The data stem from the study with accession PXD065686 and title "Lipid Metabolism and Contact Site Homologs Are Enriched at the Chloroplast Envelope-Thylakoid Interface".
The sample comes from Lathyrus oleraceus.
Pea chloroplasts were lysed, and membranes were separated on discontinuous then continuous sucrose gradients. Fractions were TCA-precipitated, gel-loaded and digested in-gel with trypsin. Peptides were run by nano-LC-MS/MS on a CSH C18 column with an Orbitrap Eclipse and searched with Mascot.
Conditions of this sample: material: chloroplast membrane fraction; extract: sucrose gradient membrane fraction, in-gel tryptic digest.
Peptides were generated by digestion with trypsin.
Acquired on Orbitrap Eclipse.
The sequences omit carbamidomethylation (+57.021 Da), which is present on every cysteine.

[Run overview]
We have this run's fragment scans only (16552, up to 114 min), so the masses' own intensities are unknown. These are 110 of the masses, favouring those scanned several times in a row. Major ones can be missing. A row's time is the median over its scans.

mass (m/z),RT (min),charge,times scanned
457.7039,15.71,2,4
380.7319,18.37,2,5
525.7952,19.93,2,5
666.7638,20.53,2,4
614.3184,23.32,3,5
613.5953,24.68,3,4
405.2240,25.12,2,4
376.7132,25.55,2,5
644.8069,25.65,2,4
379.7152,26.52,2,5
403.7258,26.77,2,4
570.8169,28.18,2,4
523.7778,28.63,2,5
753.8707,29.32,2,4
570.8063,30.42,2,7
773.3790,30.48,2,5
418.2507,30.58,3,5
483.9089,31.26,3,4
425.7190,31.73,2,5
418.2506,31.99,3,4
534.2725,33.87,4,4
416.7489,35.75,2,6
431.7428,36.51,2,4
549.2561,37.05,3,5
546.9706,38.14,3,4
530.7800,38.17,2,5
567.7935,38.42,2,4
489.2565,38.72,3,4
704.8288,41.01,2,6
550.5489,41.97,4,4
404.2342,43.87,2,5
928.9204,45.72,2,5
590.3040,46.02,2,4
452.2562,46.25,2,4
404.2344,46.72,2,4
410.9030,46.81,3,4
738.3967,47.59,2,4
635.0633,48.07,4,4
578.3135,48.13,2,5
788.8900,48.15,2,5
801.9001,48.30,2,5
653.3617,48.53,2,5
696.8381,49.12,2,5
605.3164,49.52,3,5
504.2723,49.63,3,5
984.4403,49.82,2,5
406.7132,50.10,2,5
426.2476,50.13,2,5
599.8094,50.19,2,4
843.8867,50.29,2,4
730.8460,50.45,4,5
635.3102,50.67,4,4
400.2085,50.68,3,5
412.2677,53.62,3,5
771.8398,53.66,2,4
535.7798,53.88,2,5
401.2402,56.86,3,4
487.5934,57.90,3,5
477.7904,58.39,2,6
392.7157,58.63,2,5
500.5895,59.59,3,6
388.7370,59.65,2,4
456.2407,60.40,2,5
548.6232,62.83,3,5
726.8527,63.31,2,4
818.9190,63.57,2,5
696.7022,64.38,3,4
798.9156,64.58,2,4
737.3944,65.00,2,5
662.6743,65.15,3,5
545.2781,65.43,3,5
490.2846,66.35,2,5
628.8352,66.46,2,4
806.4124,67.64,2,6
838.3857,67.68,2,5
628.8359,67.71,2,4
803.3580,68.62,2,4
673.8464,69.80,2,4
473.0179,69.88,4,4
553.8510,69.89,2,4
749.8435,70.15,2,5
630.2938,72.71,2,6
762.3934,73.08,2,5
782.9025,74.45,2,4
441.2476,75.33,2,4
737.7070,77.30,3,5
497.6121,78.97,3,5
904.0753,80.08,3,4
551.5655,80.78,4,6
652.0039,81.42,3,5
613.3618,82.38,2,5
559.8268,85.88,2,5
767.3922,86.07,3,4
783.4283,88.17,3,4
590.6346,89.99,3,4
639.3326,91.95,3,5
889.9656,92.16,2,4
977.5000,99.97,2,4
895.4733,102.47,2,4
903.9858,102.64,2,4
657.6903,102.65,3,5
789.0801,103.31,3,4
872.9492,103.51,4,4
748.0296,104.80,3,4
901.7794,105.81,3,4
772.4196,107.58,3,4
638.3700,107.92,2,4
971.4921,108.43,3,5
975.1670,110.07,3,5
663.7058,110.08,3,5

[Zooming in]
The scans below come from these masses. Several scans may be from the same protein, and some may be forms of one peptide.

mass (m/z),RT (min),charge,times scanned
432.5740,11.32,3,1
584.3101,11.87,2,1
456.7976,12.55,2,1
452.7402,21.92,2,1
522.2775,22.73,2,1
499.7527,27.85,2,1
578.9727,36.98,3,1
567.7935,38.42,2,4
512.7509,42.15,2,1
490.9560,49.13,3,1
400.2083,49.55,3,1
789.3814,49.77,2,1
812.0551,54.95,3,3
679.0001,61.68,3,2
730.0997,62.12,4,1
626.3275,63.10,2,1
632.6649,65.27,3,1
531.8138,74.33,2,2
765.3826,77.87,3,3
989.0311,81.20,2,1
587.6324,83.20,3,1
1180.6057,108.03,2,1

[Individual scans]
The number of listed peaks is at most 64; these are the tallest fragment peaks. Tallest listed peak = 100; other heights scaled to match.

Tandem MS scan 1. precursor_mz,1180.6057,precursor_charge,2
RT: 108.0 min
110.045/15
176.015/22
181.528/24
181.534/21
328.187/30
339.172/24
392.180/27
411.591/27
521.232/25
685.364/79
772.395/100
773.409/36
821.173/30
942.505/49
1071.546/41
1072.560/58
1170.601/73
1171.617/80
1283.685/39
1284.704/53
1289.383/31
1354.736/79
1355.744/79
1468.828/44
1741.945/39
Identified fragments: no assignments
Proposed sequence: unidentified

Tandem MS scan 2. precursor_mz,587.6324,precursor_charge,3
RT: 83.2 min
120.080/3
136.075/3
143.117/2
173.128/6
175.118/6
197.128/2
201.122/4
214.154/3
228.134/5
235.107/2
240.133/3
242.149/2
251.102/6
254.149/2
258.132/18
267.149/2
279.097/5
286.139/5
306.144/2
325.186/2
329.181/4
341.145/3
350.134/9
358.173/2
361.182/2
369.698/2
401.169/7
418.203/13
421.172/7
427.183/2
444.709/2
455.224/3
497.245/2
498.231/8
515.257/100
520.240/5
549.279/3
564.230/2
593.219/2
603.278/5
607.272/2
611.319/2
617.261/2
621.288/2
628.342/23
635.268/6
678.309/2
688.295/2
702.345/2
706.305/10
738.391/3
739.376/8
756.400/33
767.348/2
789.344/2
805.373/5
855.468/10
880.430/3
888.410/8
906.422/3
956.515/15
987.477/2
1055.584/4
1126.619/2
Identified fragments: 175.118: y(1), 361.182: y(3), 418.203: y(4), 515.257: y(5), 258.132: y(5)++, 628.342: y(6), 756.400: y(7), 855.468: y(8), 956.515: y(9), 1055.584: y(10), 1126.619: y(11), 286.139: b(3), 401.169: b(4), 564.230: b(5), 635.268: b(6), 706.305: b(7), 805.373: b(8), 906.422: b(9), 497.245: y(5)-H2O, 498.231: y(5)-NH3, 611.319: y(6)-NH3, 739.376: y(7)-NH3, 369.698: y(7)-H2O++, 617.261: b(6)-H2O, 688.295: b(7)-H2O, 888.410: b(9)-H2O, 987.477: b(10)-H2O, 607.272: a(6), 678.309: a(7), 173.128: internal-VT-CO, 201.122: internal-VT, 214.154: internal-QL-CO, 228.134: internal-VQ, 235.107: internal-YA, 242.149: internal-QL, 251.102: internal-DY-CO, 279.097: internal-DY, 306.144: internal-YAA, 325.186: internal-LPGG, 329.181: internal-TVQ, 341.145: internal-PGGE, 350.134: internal-DYA, 421.172: internal-DYAA, 136.075: Imm-Y
Proposed sequence: DGIDYAAVTVQLPGGER
Confidence in the match: high, 99%
Source protein: Oxygen-evolving enhancer protein 1, chloroplastic (PSBO, P14226)

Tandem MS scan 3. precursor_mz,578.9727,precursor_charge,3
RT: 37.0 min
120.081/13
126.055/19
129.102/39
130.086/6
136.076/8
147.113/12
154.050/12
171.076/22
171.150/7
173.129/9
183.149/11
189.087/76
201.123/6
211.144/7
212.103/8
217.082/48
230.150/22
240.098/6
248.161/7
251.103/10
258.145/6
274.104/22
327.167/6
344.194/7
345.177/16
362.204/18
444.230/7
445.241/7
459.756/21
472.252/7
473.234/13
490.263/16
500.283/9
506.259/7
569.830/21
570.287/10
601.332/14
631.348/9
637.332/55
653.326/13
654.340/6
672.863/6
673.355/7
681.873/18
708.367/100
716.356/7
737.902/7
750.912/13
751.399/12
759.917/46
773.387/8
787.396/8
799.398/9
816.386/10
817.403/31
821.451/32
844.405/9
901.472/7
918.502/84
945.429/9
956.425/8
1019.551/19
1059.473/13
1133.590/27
Identified fragments: 147.113: y(1), 248.161: y(2), 362.204: y(3), 490.263: y(4), 637.332: y(5), 708.367: y(6), 821.451: y(7), 918.502: y(8), 459.756: y(8)++, 1019.551: y(9), 1133.590: y(10), 631.348: y(11)++, 681.873: y(12)++, 759.917: y(14)++, 217.082: b(2), 274.104: b(3), 716.356: b(7), 817.403: b(8), 129.102: y(1)-H2O, 130.086: y(1)-NH3, 230.150: y(2)-H2O, 344.194: y(3)-H2O, 345.177: y(3)-NH3, 472.252: y(4)-H2O, 473.234: y(4)-NH3, 901.472: y(8)-NH3, 672.863: y(12)-H2O++, 673.355: y(12)-NH3++, 750.912: y(14)-H2O++, 751.399: y(14)-NH3++, 799.398: b(8)-H2O, 189.087: a(2), 173.129: internal-VT-CO, 183.149: internal-PL-CO, 201.123: internal-VT, 211.144: internal-PL, 258.145: internal-GVT, 445.241: internal-TKNT, 120.081: Imm-F
Proposed sequence: SEGVTKNTPLAFQNTK
Confidence in the match: high, 99%
Source protein: Oxygen-evolving enhancer protein 1, chloroplastic (PSBO, P14226)

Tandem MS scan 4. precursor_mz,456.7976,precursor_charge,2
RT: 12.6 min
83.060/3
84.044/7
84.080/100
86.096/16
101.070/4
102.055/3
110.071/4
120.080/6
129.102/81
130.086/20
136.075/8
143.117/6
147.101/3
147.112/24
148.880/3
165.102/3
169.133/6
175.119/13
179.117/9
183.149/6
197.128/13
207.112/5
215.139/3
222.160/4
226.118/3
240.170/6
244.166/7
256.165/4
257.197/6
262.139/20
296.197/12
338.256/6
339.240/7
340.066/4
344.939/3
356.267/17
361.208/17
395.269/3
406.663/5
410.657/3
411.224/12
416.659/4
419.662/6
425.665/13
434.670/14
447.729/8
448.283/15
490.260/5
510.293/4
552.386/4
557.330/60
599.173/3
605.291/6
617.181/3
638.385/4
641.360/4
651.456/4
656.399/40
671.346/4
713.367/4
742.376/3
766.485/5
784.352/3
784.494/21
Identified fragments: 147.112: y(1), 262.139: y(2), 361.208: y(3), 557.330: y(5), 656.399: y(6), 784.494: y(7), 257.197: b(2), 356.267: b(3), 552.386: b(5), 651.456: b(6), 766.485: b(7), 129.102: y(1)-H2O, 130.086: y(1)-NH3, 638.385: y(6)-H2O, 240.170: b(2)-NH3, 338.256: b(3)-H2O, 339.240: b(3)-NH3, 448.283: prec-NH3++, 296.197: internal-VPV, 411.224: internal-PVVD, 84.080: Imm-K-NH3
Proposed sequence: KKVPVVDK
Confidence in the match: high, 99%
Source protein: Uncharacterized protein (KIW84_034254, A0A9D5AZ53)

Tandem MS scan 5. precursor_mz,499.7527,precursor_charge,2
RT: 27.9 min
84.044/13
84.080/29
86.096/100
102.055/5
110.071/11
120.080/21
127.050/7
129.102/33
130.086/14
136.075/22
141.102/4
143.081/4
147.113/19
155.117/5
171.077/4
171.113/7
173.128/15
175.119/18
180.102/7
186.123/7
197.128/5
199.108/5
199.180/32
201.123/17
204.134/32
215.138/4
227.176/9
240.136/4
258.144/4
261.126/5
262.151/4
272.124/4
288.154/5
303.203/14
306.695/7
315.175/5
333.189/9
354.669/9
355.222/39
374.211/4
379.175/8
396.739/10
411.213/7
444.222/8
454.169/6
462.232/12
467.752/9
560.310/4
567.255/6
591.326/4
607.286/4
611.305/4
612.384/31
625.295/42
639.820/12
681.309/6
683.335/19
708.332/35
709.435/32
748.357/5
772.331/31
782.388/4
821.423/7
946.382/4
Identified fragments: 175.119: y(1), 262.151: y(2), 333.189: y(3), 462.232: y(4), 625.295: y(5), 772.331: y(6), 227.176: b(2), 374.211: b(3), 315.175: y(3)-H2O, 444.222: y(4)-H2O, 607.286: y(5)-H2O, 708.332: y(6)-CH4SO, 199.180: a(2), 467.752: prec-CH4SO++, 84.044: Imm-E-H2O, 86.096: Imm-L/I, 102.055: Imm-E, 136.075: Imm-Y
Proposed sequence: LLM[Oxidation]YEASR
Confidence in the match: high, 99%
Source protein: uracil phosphoribosyltransferase (KIW84_076580, A0A9D5A2K4)

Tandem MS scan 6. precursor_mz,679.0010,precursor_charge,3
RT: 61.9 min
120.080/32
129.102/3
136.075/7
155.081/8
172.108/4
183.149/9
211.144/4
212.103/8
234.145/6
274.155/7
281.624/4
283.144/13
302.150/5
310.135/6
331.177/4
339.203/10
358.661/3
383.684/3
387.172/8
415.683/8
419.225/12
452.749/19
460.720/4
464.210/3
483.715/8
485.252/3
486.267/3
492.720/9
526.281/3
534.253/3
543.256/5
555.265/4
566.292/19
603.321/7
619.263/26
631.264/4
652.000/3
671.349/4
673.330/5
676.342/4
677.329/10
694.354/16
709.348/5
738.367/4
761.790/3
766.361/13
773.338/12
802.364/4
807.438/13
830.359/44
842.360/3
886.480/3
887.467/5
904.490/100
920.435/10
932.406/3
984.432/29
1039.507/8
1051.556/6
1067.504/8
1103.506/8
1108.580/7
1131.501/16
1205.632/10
Identified fragments: 234.145: y(2), 419.225: y(4), 566.292: y(5), 694.354: y(6), 807.438: y(7), 904.490: y(8), 452.749: y(8)++, 1051.556: y(9), 526.281: y(9)++, 1108.580: y(10), 1205.632: y(11), 603.321: y(11)++, 281.624: b(6)++, 619.263: b(7), 310.135: b(7)++, 358.661: b(8)++, 773.338: b(9), 387.172: b(9)++, 830.359: b(10), 415.683: b(10)++, 464.210: b(11)++, 984.432: b(12), 492.720: b(12)++, 1131.501: b(13), 129.102: y(1)-H2O, 676.342: y(6)-H2O, 677.329: y(6)-NH3, 886.480: y(8)-H2O, 887.467: y(8)-NH3, 555.265: b(7)-CH4SO, 766.361: b(10)-CH4SO, 920.435: b(12)-CH4SO, 483.715: b(12)-H2O++, 1067.504: b(13)-CH4SO, 802.364: a(10), 1103.506: a(13), 673.330: prec-NH3+++, 155.081: internal-GP, 183.149: internal-PL-CO, 211.144: internal-PL, 212.103: internal-GGP, 302.150: internal-PGF, 339.203: internal-PLQ, 671.349: internal-PLQFGQ, 120.080: Imm-F
Proposed sequence: RSGGM[Oxidation]GGPGGPGFPLQFGQSK
Confidence in the match: high, 99%
Source protein: ATP-dependent zinc metalloprotease FTSH 2 (KIW84_072256, A0A9D4ZU44)

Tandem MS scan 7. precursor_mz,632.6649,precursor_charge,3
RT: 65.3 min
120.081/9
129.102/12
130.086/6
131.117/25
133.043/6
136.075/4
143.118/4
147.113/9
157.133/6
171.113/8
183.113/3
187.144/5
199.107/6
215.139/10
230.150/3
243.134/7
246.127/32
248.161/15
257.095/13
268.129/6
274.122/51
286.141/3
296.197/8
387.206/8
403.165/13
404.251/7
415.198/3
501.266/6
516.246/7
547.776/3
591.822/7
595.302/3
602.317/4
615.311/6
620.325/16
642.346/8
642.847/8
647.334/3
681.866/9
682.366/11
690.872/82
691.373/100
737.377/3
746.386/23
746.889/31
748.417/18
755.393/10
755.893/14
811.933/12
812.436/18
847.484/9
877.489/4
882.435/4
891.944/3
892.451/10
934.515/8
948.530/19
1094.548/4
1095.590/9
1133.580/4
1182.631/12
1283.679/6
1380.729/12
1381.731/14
Identified fragments: 147.113: y(1), 248.161: y(2), 404.251: y(4), 620.325: y(6), 748.417: y(7), 847.484: y(8), 948.530: y(9), 1095.590: y(10), 1182.631: y(11), 591.822: y(11)++, 1283.679: y(12), 642.346: y(12)++, 1380.729: y(13), 690.872: y(13)++, 755.393: y(14)++, 811.933: y(15)++, 891.944: y(16)++, 274.122: b(2), 387.206: b(3), 516.246: b(4), 129.102: y(1)-H2O, 130.086: y(1)-NH3, 230.150: y(2)-H2O, 602.317: y(6)-H2O, 681.866: y(13)-H2O++, 682.366: y(13)-NH3++, 746.386: y(14)-H2O++, 746.889: y(14)-NH3++, 246.127: a(2), 171.113: internal-PT-CO, 199.107: internal-PT, 215.139: internal-LE-CO, 243.134: internal-LE, 268.129: internal-PTS-H2O, 286.141: internal-PTS, 403.165: internal-CLE, 120.081: Imm-F, 133.043: Imm-C(cam), 642.847: y(12)++ M+1, 691.373: y(13)++ M+1, 755.893: y(14)++ M+1, 812.436: y(15)++ M+1, 1381.731: y(13) M+1
Proposed sequence: LCLEPTSFTVKSEGVTK
Confidence in the match: high, 99%
Source protein: Oxygen-evolving enhancer protein 1, chloroplastic (PSBO, P14226)

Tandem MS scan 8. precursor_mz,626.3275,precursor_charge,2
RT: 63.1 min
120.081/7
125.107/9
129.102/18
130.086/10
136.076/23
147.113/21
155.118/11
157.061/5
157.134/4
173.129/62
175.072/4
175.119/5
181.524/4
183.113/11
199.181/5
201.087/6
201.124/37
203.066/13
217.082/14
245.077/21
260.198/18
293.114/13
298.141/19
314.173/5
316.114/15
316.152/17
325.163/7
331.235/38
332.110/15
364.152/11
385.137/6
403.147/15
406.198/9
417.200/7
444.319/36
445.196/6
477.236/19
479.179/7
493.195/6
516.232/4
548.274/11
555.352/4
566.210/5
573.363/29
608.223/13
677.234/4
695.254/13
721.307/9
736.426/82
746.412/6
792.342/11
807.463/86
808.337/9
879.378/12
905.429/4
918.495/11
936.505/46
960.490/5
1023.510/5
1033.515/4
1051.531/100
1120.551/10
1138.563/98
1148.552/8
Identified fragments: 147.113: y(1), 260.198: y(2), 331.235: y(3), 444.319: y(4), 573.363: y(5), 736.426: y(6), 807.463: y(7), 936.505: y(8), 1051.531: y(9), 1138.563: y(10), 201.124: b(2), 316.152: b(3), 445.196: b(4), 516.232: b(5), 808.337: b(7), 129.102: y(1)-H2O, 130.086: y(1)-NH3, 555.352: y(5)-H2O, 918.495: y(8)-H2O, 1033.515: y(9)-H2O, 1120.551: y(10)-H2O, 183.113: b(2)-H2O, 298.141: b(3)-H2O, 173.129: a(2), 417.200: a(4), 175.072: internal-SD-CO, 201.087: internal-EA, 203.066: internal-SD, 217.082: internal-DE-CO, 245.077: internal-DE, 293.114: internal-YE, 314.173: internal-EIA, 316.114: internal-DEA, 332.110: internal-SDE, 364.152: internal-EAY, 403.147: internal-SDEA, 406.198: internal-YEI, 477.236: internal-AYEI, 479.179: internal-DEAY, 493.195: internal-EAYE, 136.076: Imm-Y
Proposed sequence: LSDEAYEIALK
Confidence in the match: high, 99%
Source protein: a variant or close relative of ATP-dependent zinc metalloprotease FTSH 2 (KIW84_072256, A0A9D4ZU44)

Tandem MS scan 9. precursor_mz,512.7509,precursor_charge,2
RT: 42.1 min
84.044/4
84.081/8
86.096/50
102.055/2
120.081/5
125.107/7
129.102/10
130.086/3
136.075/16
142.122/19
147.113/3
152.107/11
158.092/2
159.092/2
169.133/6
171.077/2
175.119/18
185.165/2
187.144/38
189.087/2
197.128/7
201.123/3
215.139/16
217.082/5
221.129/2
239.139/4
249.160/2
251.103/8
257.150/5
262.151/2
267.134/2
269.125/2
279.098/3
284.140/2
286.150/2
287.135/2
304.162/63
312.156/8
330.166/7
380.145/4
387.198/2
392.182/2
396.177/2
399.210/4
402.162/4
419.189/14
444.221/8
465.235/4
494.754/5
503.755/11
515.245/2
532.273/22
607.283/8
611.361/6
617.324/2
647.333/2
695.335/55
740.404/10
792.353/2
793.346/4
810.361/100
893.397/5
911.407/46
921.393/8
Identified fragments: 175.119: y(1), 304.162: y(2), 419.189: y(3), 532.273: y(4), 695.335: y(5), 810.361: y(6), 911.407: y(7), 215.139: b(2), 330.166: b(3), 158.092: y(1)-NH3, 286.150: y(2)-H2O, 287.135: y(2)-NH3, 402.162: y(3)-NH3, 515.245: y(4)-NH3, 792.353: y(6)-H2O, 893.397: y(7)-H2O, 197.128: b(2)-H2O, 312.156: b(3)-H2O, 187.144: a(2), 189.087: internal-TD-CO, 217.082: internal-TD, 251.103: internal-DY-CO, 279.098: internal-DY, 380.145: internal-TDY, 392.182: internal-DYL, 84.044: Imm-E-H2O, 86.096: Imm-L/I, 102.055: Imm-E, 136.075: Imm-Y
Proposed sequence: LTDYLDER
Confidence in the match: high, 99%
Source protein: Uncharacterized protein (KIW84_034254, A0A9D5AZ53)

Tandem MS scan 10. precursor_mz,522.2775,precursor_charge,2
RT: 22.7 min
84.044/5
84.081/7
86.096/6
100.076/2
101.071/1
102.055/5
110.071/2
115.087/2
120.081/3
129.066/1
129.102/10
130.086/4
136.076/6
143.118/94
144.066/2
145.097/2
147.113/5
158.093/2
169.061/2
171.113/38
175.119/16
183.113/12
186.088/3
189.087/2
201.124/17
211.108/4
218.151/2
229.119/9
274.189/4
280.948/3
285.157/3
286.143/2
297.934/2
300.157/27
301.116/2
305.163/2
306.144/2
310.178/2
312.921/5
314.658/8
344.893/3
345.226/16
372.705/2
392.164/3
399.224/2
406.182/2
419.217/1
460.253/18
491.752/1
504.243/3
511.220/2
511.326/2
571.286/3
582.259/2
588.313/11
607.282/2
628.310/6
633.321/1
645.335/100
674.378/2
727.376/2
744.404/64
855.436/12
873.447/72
Identified fragments: 175.119: y(1), 274.189: y(2), 345.226: y(3), 460.253: y(4), 588.313: y(5), 645.335: y(6), 744.404: y(7), 372.705: y(7)++, 873.447: y(8), 171.113: b(2), 300.157: b(3), 399.224: b(4), 158.093: y(1)-NH3, 571.286: y(5)-NH3, 628.310: y(6)-NH3, 314.658: y(6)-NH3++, 727.376: y(7)-NH3, 855.436: y(8)-H2O, 143.118: a(2), 186.088: internal-GQ, 201.124: internal-VE-CO, 211.108: internal-VE-H2O, 229.119: internal-VE, 285.157: internal-VGQ, 286.143: internal-EVG, 301.116: internal-GQD, 84.044: Imm-E-H2O, 101.071: Imm-Q, 102.055: Imm-E
Proposed sequence: AVEVGQDAVR
Confidence in the match: high, 99%
Source protein: polyribonucleotide nucleotidyltransferase (KIW84_032907, A0A9D5B2D4)

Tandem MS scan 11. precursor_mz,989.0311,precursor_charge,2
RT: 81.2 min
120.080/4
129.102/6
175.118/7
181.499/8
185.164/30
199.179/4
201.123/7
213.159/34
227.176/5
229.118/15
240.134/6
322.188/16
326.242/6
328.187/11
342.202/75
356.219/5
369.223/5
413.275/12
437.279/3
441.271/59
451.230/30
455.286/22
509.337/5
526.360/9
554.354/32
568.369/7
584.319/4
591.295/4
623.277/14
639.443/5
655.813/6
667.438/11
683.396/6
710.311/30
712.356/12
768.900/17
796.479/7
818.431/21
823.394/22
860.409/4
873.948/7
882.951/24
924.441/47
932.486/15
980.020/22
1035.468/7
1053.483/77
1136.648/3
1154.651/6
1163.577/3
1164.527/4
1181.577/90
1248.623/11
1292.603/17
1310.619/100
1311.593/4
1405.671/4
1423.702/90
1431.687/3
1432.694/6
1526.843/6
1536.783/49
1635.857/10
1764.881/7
Identified fragments: 175.118: y(1), 322.188: y(2), 451.230: y(3), 623.277: y(5), 710.311: y(6), 823.394: y(7), 924.441: y(8), 1053.483: y(9), 1181.577: y(10), 591.295: y(10)++, 1310.619: y(11), 655.813: y(11)++, 1423.702: y(12), 712.356: y(12)++, 1536.783: y(13), 768.900: y(13)++, 1635.857: y(14), 818.431: y(14)++, 882.951: y(15)++, 932.486: y(16)++, 213.159: b(2), 342.202: b(3), 441.271: b(4), 554.354: b(5), 667.438: b(6), 796.479: b(7), 1035.468: y(9)-H2O, 1163.577: y(10)-H2O, 1292.603: y(11)-H2O, 873.948: y(15)-H2O++, 1136.648: b(10)-H2O, 185.164: a(2), 413.275: a(4), 526.360: a(5), 639.443: a(6), 980.020: prec-H2O++, 199.179: internal-LL-CO, 201.123: internal-LS, 227.176: internal-LL, 229.118: internal-VE, 326.242: internal-VLL, 328.187: internal-VEV, 356.219: internal-LLE, 455.286: internal-EVLL, 120.080: Imm-F
Proposed sequence: IVEVLLEKETLSGDEFR
Confidence in the match: high, 99%
Source protein: ATP-dependent zinc metalloprotease FTSH 2 (KIW84_072256, A0A9D4ZU44)

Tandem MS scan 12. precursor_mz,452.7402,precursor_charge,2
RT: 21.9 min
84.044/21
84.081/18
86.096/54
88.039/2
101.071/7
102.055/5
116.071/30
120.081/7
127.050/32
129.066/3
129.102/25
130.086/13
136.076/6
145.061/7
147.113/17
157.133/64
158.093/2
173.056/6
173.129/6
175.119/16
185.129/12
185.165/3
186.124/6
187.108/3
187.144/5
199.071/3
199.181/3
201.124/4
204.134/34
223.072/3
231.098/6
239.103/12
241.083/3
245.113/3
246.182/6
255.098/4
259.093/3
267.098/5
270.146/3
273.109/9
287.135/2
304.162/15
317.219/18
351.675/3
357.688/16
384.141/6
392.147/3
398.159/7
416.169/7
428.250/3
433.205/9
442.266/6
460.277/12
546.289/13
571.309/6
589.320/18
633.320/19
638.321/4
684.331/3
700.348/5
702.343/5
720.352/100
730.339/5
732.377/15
Identified fragments: 175.119: y(1), 304.162: y(2), 433.205: y(3), 546.289: y(4), 633.320: y(5), 720.352: y(6), 185.129: b(2), 158.093: y(1)-NH3, 287.135: y(2)-NH3, 702.343: y(6)-H2O, 351.675: y(6)-H2O++, 157.133: a(2), 173.129: internal-LS-CO, 201.124: internal-LS, 231.098: internal-EE-CO, 241.083: internal-EE-H2O, 259.093: internal-EE, 84.044: Imm-E-H2O, 86.096: Imm-L/I, 102.055: Imm-E
Proposed sequence: ALSSLEER
Confidence in the match: high, 99%
Source protein: polyribonucleotide nucleotidyltransferase (KIW84_032907, A0A9D5B2D4)

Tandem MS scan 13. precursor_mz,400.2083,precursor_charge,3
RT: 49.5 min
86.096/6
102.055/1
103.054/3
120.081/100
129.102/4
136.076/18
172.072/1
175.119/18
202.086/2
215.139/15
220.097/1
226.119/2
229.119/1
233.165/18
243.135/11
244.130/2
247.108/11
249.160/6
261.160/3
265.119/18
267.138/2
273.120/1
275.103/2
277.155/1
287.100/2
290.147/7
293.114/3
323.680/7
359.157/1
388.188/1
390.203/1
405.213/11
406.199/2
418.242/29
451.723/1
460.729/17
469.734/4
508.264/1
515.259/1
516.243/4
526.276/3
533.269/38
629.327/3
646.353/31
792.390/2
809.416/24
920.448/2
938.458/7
Identified fragments: 175.119: y(1), 290.147: y(2), 418.242: y(3), 533.269: y(4), 267.138: y(4)++, 646.353: y(5), 323.680: y(5)++, 809.416: y(6), 405.213: y(6)++, 938.458: y(7), 469.734: y(7)++, 526.276: y(8)++, 261.160: b(2), 390.203: b(3), 273.120: y(2)-NH3, 515.259: y(4)-H2O, 516.243: y(4)-NH3, 629.327: y(5)-NH3, 792.390: y(6)-NH3, 920.448: y(7)-H2O, 460.729: y(7)-H2O++, 233.165: a(2), 215.139: internal-LE-CO, 229.119: internal-LD, 243.135: internal-LE, 244.130: internal-DK, 249.160: internal-YL-CO, 265.119: internal-EY-CO, 275.103: internal-EY-H2O, 277.155: internal-YL, 293.114: internal-EY, 359.157: internal-DKD, 388.188: internal-LEY-H2O, 406.199: internal-LEY, 86.096: Imm-L/I, 102.055: Imm-E, 120.081: Imm-F, 136.076: Imm-Y
Proposed sequence: FLEYLDKDR
Confidence in the match: high, 99%
Source protein: ATP-dependent zinc metalloprotease FTSH 2 (KIW84_072256, A0A9D4ZU44)

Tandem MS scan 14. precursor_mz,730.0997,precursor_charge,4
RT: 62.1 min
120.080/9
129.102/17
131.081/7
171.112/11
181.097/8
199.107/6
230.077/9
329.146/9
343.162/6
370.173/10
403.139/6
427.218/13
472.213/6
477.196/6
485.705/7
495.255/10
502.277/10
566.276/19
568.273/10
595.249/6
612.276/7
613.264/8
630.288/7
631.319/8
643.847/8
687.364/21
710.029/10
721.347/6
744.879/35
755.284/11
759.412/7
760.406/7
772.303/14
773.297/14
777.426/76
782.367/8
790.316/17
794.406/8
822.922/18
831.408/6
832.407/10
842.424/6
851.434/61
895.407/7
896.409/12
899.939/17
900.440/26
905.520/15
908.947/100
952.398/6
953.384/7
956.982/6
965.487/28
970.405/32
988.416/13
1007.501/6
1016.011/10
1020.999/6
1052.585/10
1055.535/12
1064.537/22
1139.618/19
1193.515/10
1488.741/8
Identified fragments: 495.255: y(4), 777.426: y(7), 905.520: y(8), 1052.585: y(9), 1139.618: y(10), 643.847: y(11)++, 687.364: y(12)++, 1488.741: y(13), 744.879: y(13)++, 794.406: y(14)++, 822.922: y(15)++, 851.434: y(16)++, 908.947: y(17)++, 965.487: y(18)++, 1016.011: y(19)++, 1064.537: y(20)++, 710.029: y(20)+++, 630.288: b(7), 790.316: b(8), 988.416: b(10), 129.102: y(1)-H2O, 760.406: y(7)-NH3, 842.424: y(16)-H2O++, 899.939: y(17)-H2O++, 900.440: y(17)-NH3++, 956.982: y(18)-NH3++, 1007.501: y(19)-NH3++, 1055.535: y(20)-H2O++, 370.173: b(5)-H2O, 612.276: b(7)-H2O, 772.303: b(8)-H2O, 970.405: b(10)-H2O, 131.081: a(2), 171.112: internal-PT-CO, 181.097: internal-PT-H2O, 199.107: internal-PT, 230.077: internal-DGG, 329.146: internal-DGGV, 343.162: internal-IDGG, 403.139: internal-NQC, 427.218: internal-PTID, 631.319: internal-PGKYNA, 120.080: Imm-F
Proposed sequence: GTGTANQCPTIDGGVDSFSFKPGKYNAK
Confidence in the match: high, 99%
Source protein: Oxygen-evolving enhancer protein 1, chloroplastic (PSBO, P14226)

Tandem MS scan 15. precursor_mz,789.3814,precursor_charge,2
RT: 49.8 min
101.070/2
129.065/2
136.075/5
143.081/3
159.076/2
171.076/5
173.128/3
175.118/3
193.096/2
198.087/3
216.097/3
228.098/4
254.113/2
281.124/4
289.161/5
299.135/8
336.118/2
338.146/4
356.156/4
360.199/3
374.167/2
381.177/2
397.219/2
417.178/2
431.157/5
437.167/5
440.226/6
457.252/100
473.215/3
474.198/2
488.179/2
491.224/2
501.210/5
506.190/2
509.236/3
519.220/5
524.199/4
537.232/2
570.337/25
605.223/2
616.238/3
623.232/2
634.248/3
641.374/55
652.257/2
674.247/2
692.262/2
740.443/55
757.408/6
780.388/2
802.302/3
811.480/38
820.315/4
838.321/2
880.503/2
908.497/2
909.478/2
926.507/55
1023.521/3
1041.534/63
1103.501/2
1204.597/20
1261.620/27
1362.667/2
Identified fragments: 175.118: y(1), 289.161: y(3), 360.199: y(4), 457.252: y(5), 570.337: y(6), 641.374: y(7), 740.443: y(8), 811.480: y(9), 926.507: y(10), 1041.534: y(11), 1204.597: y(12), 1261.620: y(13), 1362.667: y(14), 129.065: b(2), 216.097: b(3), 374.167: b(5), 537.232: b(6), 652.257: b(7), 838.321: b(9), 440.226: y(5)-NH3, 909.478: y(10)-NH3, 1023.521: y(11)-H2O, 198.087: b(3)-H2O, 299.135: b(4)-H2O, 356.156: b(5)-H2O, 519.220: b(6)-H2O, 634.248: b(7)-H2O, 820.315: b(9)-H2O, 1103.501: b(12)-H2O, 101.070: a(2), 509.236: a(6), 159.076: internal-AS, 336.118: internal-GYD, 437.167: internal-TGYD, 136.075: Imm-Y
Proposed sequence: GASTGYDN[Deamidated]AVALPAGGR
Confidence in the match: high, 99%
Source protein: Oxygen-evolving enhancer protein 1, chloroplastic (PSBO, P14226)

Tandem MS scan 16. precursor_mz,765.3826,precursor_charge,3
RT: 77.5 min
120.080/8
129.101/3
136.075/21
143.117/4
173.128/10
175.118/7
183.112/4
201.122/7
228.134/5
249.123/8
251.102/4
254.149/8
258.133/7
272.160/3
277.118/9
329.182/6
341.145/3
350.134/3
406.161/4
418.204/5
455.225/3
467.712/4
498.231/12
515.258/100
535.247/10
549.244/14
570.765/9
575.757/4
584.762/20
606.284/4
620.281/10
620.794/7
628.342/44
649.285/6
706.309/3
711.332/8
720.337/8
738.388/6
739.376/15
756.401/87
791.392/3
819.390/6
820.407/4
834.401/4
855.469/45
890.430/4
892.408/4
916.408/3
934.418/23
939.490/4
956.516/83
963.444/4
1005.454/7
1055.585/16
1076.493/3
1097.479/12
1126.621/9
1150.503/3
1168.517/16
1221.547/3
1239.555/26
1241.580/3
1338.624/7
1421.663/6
Against scan 2, the neutral mass is about 533.25 Da heavier. Shared peaks include scan 2's y(5), y(5)++, y(6), y(7), y(8), y(9), y(10) and y(11). Moved by the same mass: that scan's b(3) to 819.390 (b(7) here), b(4) to 934.418 (b(8) here), b(5) to 1097.479 (b(9) here), b(6) to 1168.517 (b(10) here), b(7) to 1239.555 (b(11) here).
Identified fragments: 175.118: y(1), 418.204: y(4), 515.258: y(5), 258.133: y(5)++, 628.342: y(6), 756.401: y(7), 855.469: y(8), 956.516: y(9), 1055.585: y(10), 1126.621: y(11), 277.118: b(2), 406.161: b(3), 649.285: b(5), 706.309: b(6), 819.390: b(7), 934.418: b(8), 467.712: b(8)++, 1097.479: b(9), 549.244: b(9)++, 1168.517: b(10), 584.762: b(10)++, 1239.555: b(11), 620.281: b(11)++, 1338.624: b(12), 720.337: b(13)++, 498.231: y(5)-NH3, 739.376: y(7)-NH3, 939.490: y(9)-NH3, 916.408: b(8)-H2O, 1150.503: b(10)-H2O, 575.757: b(10)-H2O++, 1221.547: b(11)-H2O, 1421.663: b(13)-H2O, 711.332: b(13)-H2O++, 249.123: a(2), 791.392: a(7), 173.128: internal-VT-CO, 183.112: internal-VT-H2O, 201.122: internal-VT, 228.134: internal-VQ, 254.149: internal-AVT-H2O, 272.160: internal-AVT, 329.182: internal-TVQ, 341.145: internal-PGGE, 350.134: internal-DYA, 120.080: Imm-F, 136.075: Imm-Y
Proposed sequence: FEEKDGIDYAAVTVQLPGGER
Confidence in the match: high, 99%
Source protein: Oxygen-evolving enhancer protein 1, chloroplastic (PSBO, P14226)

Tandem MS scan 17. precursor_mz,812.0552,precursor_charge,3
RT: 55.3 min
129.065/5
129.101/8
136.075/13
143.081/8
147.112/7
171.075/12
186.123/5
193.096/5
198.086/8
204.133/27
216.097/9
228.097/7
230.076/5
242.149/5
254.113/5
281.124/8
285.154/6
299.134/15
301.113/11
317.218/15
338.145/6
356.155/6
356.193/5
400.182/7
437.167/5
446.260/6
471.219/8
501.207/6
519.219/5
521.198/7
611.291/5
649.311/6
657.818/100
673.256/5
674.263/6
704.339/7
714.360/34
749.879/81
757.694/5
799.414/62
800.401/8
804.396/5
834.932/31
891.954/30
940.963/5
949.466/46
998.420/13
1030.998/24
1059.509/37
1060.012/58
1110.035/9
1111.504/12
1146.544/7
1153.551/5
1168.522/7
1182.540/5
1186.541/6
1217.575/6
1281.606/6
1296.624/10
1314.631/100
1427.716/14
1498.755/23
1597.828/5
Identified fragments: 147.112: y(1), 204.133: y(2), 317.218: y(3), 446.260: y(4), 704.339: y(6), 1146.544: y(11), 1314.631: y(13), 657.818: y(13)++, 1427.716: y(14), 714.360: y(14)++, 1498.755: y(15), 749.879: y(15)++, 1597.828: y(16), 799.414: y(16)++, 834.932: y(17)++, 891.954: y(18)++, 949.466: y(19)++, 1030.998: y(20)++, 1059.509: y(21)++, 1110.035: y(22)++, 1153.551: y(23)++, 129.065: b(2), 216.097: b(3), 1217.575: b(13), 129.101: y(1)-H2O, 186.123: y(2)-H2O, 1296.624: y(13)-H2O, 649.311: y(13)-NH3++, 940.963: y(19)-NH3++, 198.086: b(3)-H2O, 299.134: b(4)-H2O, 356.155: b(5)-H2O, 519.219: b(6)-H2O, 230.076: internal-DN, 242.149: internal-AVA, 285.154: internal-NAV, 301.113: internal-DNA, 356.193: internal-NAVA, 400.182: internal-DNAV, 437.167: internal-TGYD, 136.075: Imm-Y, 1060.012: y(21)++ M+1
Proposed sequence: GASTGYDNAVALPAGGRGDEEELGK
Confidence in the match: high, 99%
Source protein: Oxygen-evolving enhancer protein 1, chloroplastic (PSBO, P14226)

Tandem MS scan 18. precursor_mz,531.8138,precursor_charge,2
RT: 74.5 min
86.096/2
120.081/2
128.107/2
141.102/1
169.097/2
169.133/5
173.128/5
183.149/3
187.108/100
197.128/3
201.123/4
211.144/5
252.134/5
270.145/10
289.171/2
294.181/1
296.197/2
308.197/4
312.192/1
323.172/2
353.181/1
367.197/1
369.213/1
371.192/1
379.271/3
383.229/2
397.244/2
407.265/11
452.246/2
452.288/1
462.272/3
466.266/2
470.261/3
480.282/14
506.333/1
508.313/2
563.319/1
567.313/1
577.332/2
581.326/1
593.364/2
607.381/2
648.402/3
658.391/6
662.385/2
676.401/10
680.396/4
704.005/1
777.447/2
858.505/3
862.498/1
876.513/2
Identified fragments: 187.108: y(2), 383.229: y(4), 593.364: y(6), 862.498: y(9), 201.123: b(2), 369.213: b(4), 470.261: b(5), 567.313: b(6), 680.396: b(7), 777.447: b(8), 876.513: b(9), 169.097: y(2)-H2O, 676.401: y(7)-H2O, 452.246: b(5)-H2O, 662.385: b(7)-H2O, 858.505: b(9)-H2O, 173.128: a(2), 169.133: internal-PV-CO, 183.149: internal-PL-CO, 197.128: internal-PV, 211.144: internal-PL, 252.134: internal-TPA-H2O, 270.145: internal-TPA, 294.181: internal-PVP, 308.197: internal-PLP, 312.192: internal-TPL, 367.197: internal-PATP, 371.192: internal-TPAT, 407.265: internal-PLPV, 480.282: internal-PATPL, 577.332: internal-PATPLP, 86.096: Imm-L/I
Proposed sequence: VTPATPLPVPA
Confidence in the match: high, 99%
Source protein: ATP-dependent zinc metalloprotease FTSH 2 (KIW84_072256, A0A9D4ZU44)

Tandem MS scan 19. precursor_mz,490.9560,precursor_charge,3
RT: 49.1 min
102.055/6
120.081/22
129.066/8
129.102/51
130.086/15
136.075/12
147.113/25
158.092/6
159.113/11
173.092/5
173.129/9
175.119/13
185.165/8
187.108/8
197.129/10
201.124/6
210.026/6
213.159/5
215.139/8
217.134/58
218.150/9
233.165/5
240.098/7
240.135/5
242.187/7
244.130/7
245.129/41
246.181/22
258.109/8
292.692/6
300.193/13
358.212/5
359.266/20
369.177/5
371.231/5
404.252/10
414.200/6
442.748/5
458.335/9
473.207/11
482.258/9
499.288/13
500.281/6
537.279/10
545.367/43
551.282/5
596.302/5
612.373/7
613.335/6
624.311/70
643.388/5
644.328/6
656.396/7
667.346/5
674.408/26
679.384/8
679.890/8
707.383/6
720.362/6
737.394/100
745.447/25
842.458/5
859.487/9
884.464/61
Identified fragments: 147.113: y(1), 246.181: y(2), 359.266: y(3), 458.335: y(4), 545.367: y(5), 674.408: y(6), 745.447: y(7), 859.487: y(8), 679.384: y(12)++, 242.187: b(2), 371.231: b(3), 499.288: b(4), 612.373: b(5), 129.102: y(1)-H2O, 130.086: y(1)-NH3, 656.396: y(6)-H2O, 842.458: y(8)-NH3, 482.258: b(4)-NH3, 300.193: internal-SVL, 102.055: Imm-E, 679.890: y(12)++ M+1
Proposed sequence: IKEQLNAESVLVK
Confidence in the match: high, 99%
Source protein: Protein BOLA4, chloroplastic/mitochondrial (KIW84_063218, A0A9D4W8X2)

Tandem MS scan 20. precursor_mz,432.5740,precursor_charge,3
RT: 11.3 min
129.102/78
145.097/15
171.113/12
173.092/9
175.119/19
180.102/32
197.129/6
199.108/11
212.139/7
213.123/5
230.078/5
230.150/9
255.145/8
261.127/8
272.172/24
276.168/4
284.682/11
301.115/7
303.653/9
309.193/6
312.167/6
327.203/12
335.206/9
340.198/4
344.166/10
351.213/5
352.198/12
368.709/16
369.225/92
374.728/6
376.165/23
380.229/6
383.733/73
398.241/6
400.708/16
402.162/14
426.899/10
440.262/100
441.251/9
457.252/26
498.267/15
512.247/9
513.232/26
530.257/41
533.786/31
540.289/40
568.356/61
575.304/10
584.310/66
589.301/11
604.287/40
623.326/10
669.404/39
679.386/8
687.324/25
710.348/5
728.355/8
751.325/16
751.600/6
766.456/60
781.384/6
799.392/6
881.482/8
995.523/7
Identified fragments: 175.119: y(1), 272.172: y(2), 369.225: y(3), 440.262: y(4), 568.356: y(5), 284.682: y(5)++, 669.404: y(6), 335.206: y(6)++, 766.456: y(7), 383.733: y(7)++, 881.482: y(8), 995.523: y(9), 498.267: y(9)++, 533.786: y(10)++, 584.310: y(11)++, 230.150: b(2), 530.257: b(5), 728.355: b(7), 255.145: y(2)-NH3, 351.213: y(3)-H2O, 352.198: y(3)-NH3, 276.168: y(5)-NH3++, 374.728: y(7)-H2O++, 575.304: y(11)-H2O++, 212.139: b(2)-H2O, 213.123: b(2)-NH3, 512.247: b(5)-H2O, 513.232: b(5)-NH3, 710.348: b(7)-H2O, 426.899: prec-NH3+++, 145.097: internal-TA-CO, 171.113: internal-PT-CO, 173.092: internal-TA, 199.108: internal-PT, 230.078: internal-ND, 301.115: internal-AND, 309.193: internal-PTK-H2O, 327.203: internal-PTK, 398.241: internal-PTKA, 402.162: internal-TAND
Proposed sequence: KTANDPTKAPPR
Confidence in the match: high, 99%
Source protein: Tic21 (Q09S70)

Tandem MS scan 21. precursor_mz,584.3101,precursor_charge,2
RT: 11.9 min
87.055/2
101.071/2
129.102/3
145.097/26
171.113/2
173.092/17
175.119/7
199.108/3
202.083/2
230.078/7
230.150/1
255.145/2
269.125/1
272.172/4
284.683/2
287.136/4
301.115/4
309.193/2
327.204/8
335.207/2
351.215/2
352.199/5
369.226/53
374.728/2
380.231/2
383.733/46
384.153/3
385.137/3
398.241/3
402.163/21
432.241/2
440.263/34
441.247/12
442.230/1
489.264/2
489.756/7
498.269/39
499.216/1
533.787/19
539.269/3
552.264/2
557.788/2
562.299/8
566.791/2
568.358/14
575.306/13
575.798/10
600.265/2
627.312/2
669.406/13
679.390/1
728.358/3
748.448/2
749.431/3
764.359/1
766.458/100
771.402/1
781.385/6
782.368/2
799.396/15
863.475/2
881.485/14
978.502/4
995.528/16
Compared with scan 20, the neutral mass is about 128.09 Da lighter. Shared peaks include scan 20's y(6), y(6)++, y(7), y(7)++, y(8), y(9), y(9)++ and y(10)++. Shifted by that mass: that scan's b(5) to 402.163 (b(4) here), b(7) to 600.265 (b(6) here).
Identified fragments: 175.119: y(1), 272.172: y(2), 369.226: y(3), 440.263: y(4), 568.358: y(5), 284.683: y(5)++, 669.406: y(6), 335.207: y(6)++, 766.458: y(7), 383.733: y(7)++, 881.485: y(8), 441.247: y(8)++, 995.528: y(9), 498.269: y(9)++, 533.787: y(10)++, 173.092: b(2), 287.136: b(3), 402.163: b(4), 499.216: b(5), 600.265: b(6), 728.358: b(7), 799.396: b(8), 255.145: y(2)-NH3, 351.215: y(3)-H2O, 352.199: y(3)-NH3, 748.448: y(7)-H2O, 749.431: y(7)-NH3, 374.728: y(7)-H2O++, 863.475: y(8)-H2O, 432.241: y(8)-H2O++, 978.502: y(9)-NH3, 489.264: y(9)-H2O++, 489.756: y(9)-NH3++, 269.125: b(3)-H2O, 384.153: b(4)-H2O, 385.137: b(4)-NH3, 781.385: b(8)-H2O, 782.368: b(8)-NH3, 145.097: a(2), 771.402: a(8), 575.306: prec-H2O++, 575.798: prec-NH3++, 171.113: internal-PT-CO, 199.108: internal-PT, 202.083: internal-ND-CO, 230.078: internal-ND, 230.150: internal-TK, 301.115: internal-AND, 309.193: internal-PTK-H2O, 327.204: internal-PTK, 398.241: internal-PTKA, 442.230: internal-DPTK, 87.055: Imm-N
Proposed sequence: TANDPTKAPPR
Confidence in the match: high, 99%
Source protein: Tic21 (Q09S70)

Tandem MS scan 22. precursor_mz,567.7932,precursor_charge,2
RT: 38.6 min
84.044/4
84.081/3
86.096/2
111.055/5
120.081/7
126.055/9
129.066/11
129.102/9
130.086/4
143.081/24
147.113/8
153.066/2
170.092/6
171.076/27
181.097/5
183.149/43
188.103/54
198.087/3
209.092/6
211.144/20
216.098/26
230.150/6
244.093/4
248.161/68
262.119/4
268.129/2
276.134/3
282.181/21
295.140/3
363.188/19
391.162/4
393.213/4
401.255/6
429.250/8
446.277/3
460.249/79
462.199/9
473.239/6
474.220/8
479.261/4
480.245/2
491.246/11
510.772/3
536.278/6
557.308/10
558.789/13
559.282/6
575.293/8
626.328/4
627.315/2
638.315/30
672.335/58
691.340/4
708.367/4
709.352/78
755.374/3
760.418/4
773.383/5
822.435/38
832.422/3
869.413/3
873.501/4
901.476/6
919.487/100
Identified fragments: 147.113: y(1), 248.161: y(2), 363.188: y(3), 491.246: y(4), 638.315: y(5), 709.352: y(6), 822.435: y(7), 919.487: y(8), 460.249: y(8)++, 510.772: y(9)++, 216.098: b(2), 129.102: y(1)-H2O, 130.086: y(1)-NH3, 230.150: y(2)-H2O, 473.239: y(4)-H2O, 474.220: y(4)-NH3, 691.340: y(6)-H2O, 901.476: y(8)-H2O, 198.087: b(2)-H2O, 295.140: b(3)-H2O, 479.261: b(5)-H2O, 480.245: b(5)-NH3, 626.328: b(6)-H2O, 627.315: b(6)-NH3, 755.374: b(7)-NH3, 869.413: b(8)-H2O, 188.103: a(2), 558.789: prec-H2O++, 559.282: prec-NH3++, 183.149: internal-PL-CO, 211.144: internal-PL, 244.093: internal-QN[Deamidated], 276.134: internal-FQ, 282.181: internal-PLA, 391.162: internal-FQN[Deamidated], 429.250: internal-PLAF, 462.199: internal-AFQN[Deamidated], 557.308: internal-PLAFQ, 672.335: internal-PLAFQN[Deamidated], 84.044: Imm-Q-NH3, 84.081: Imm-K-NH3, 86.096: Imm-L/I, 120.081: Imm-F
Proposed sequence: NTPLAFQN[Deamidated]TK
Confidence in the match: high, 99%
Source protein: Oxygen-evolving enhancer protein 1, chloroplastic (PSBO, P14226)

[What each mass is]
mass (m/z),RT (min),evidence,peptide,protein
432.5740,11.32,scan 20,KTANDPTKAPPR,Tic21 (Q09S70)
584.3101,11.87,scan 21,TANDPTKAPPR,Tic21 (Q09S70)
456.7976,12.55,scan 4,KKVPVVDK,Uncharacterized protein (A0A9D5AZ53)
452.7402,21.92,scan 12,ALSSLEER,polyribonucleotide nucleotidyltransferase (A0A9D5B2D4)
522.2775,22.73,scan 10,AVEVGQDAVR,polyribonucleotide nucleotidyltransferase (A0A9D5B2D4)
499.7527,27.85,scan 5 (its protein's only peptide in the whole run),LLM[Oxidation]YEASR,uracil phosphoribosyltransferase (A0A9D5A2K4) (rests on one peptide)
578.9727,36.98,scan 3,SEGVTKNTPLAFQNTK,PSBO
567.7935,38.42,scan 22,NTPLAFQN[Deamidated]TK,PSBO
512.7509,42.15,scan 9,LTDYLDER,Uncharacterized protein (A0A9D5AZ53)
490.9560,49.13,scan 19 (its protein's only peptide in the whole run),IKEQLNAESVLVK,"Protein BOLA4, chloroplastic/mitochondrial (A0A9D4W8X2) (rests on one peptide)"
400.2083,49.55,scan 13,FLEYLDKDR,ATP-dependent zinc metalloprotease FTSH 2 (A0A9D4ZU44)
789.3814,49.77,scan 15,GASTGYDN[Deamidated]AVALPAGGR,PSBO
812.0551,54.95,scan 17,GASTGYDNAVALPAGGRGDEEELGK,PSBO
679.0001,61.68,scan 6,RSGGM[Oxidation]GGPGGPGFPLQFGQSK,ATP-dependent zinc metalloprotease FTSH 2 (A0A9D4ZU44)
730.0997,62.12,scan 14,GTGTANQCPTIDGGVDSFSFKPGKYNAK,PSBO
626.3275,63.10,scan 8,LSDEAYEIALK,a variant or close relative of ATP-dependent zinc metalloprotease FTSH 2 (A0A9D4ZU44)
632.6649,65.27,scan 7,LCLEPTSFTVKSEGVTK,PSBO
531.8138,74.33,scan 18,VTPATPLPVPA,ATP-dependent zinc metalloprotease FTSH 2 (A0A9D4ZU44)
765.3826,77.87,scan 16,FEEKDGIDYAAVTVQLPGGER,PSBO
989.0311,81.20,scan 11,IVEVLLEKETLSGDEFR,ATP-dependent zinc metalloprotease FTSH 2 (A0A9D4ZU44)
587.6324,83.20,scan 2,DGIDYAAVTVQLPGGER,PSBO
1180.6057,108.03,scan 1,no label,-

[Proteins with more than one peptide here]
- Scans 2, 3, 7, 14, 15, 16, 17 and 22: 8 peptides of Oxygen-evolving enhancer protein 1, chloroplastic (PSBO, P14226). These scans cover residues 103-130, 132-158, 184-204 and 244-268 of its 329 residues.
- Scans 4 and 9: 2 peptides of Uncharacterized protein (KIW84_034254, A0A9D5AZ53). These scans cover residues 67-74 and 158-165 of its 224 residues.
- Scans 6, 8, 11, 13 and 18: 5 peptides of ATP-dependent zinc metalloprotease FTSH 2 (KIW84_072256, A0A9D4ZU44) or of its close relatives.
- Scans 10 and 12: 2 peptides of polyribonucleotide nucleotidyltransferase (KIW84_032907, A0A9D5B2D4). These scans cover residues 286-295 and 351-358 of its 936 residues.
- Scans 20 and 21: 2 peptides of Tic21 (Q09S70). These scans cover residues 171-182 of its 283 residues.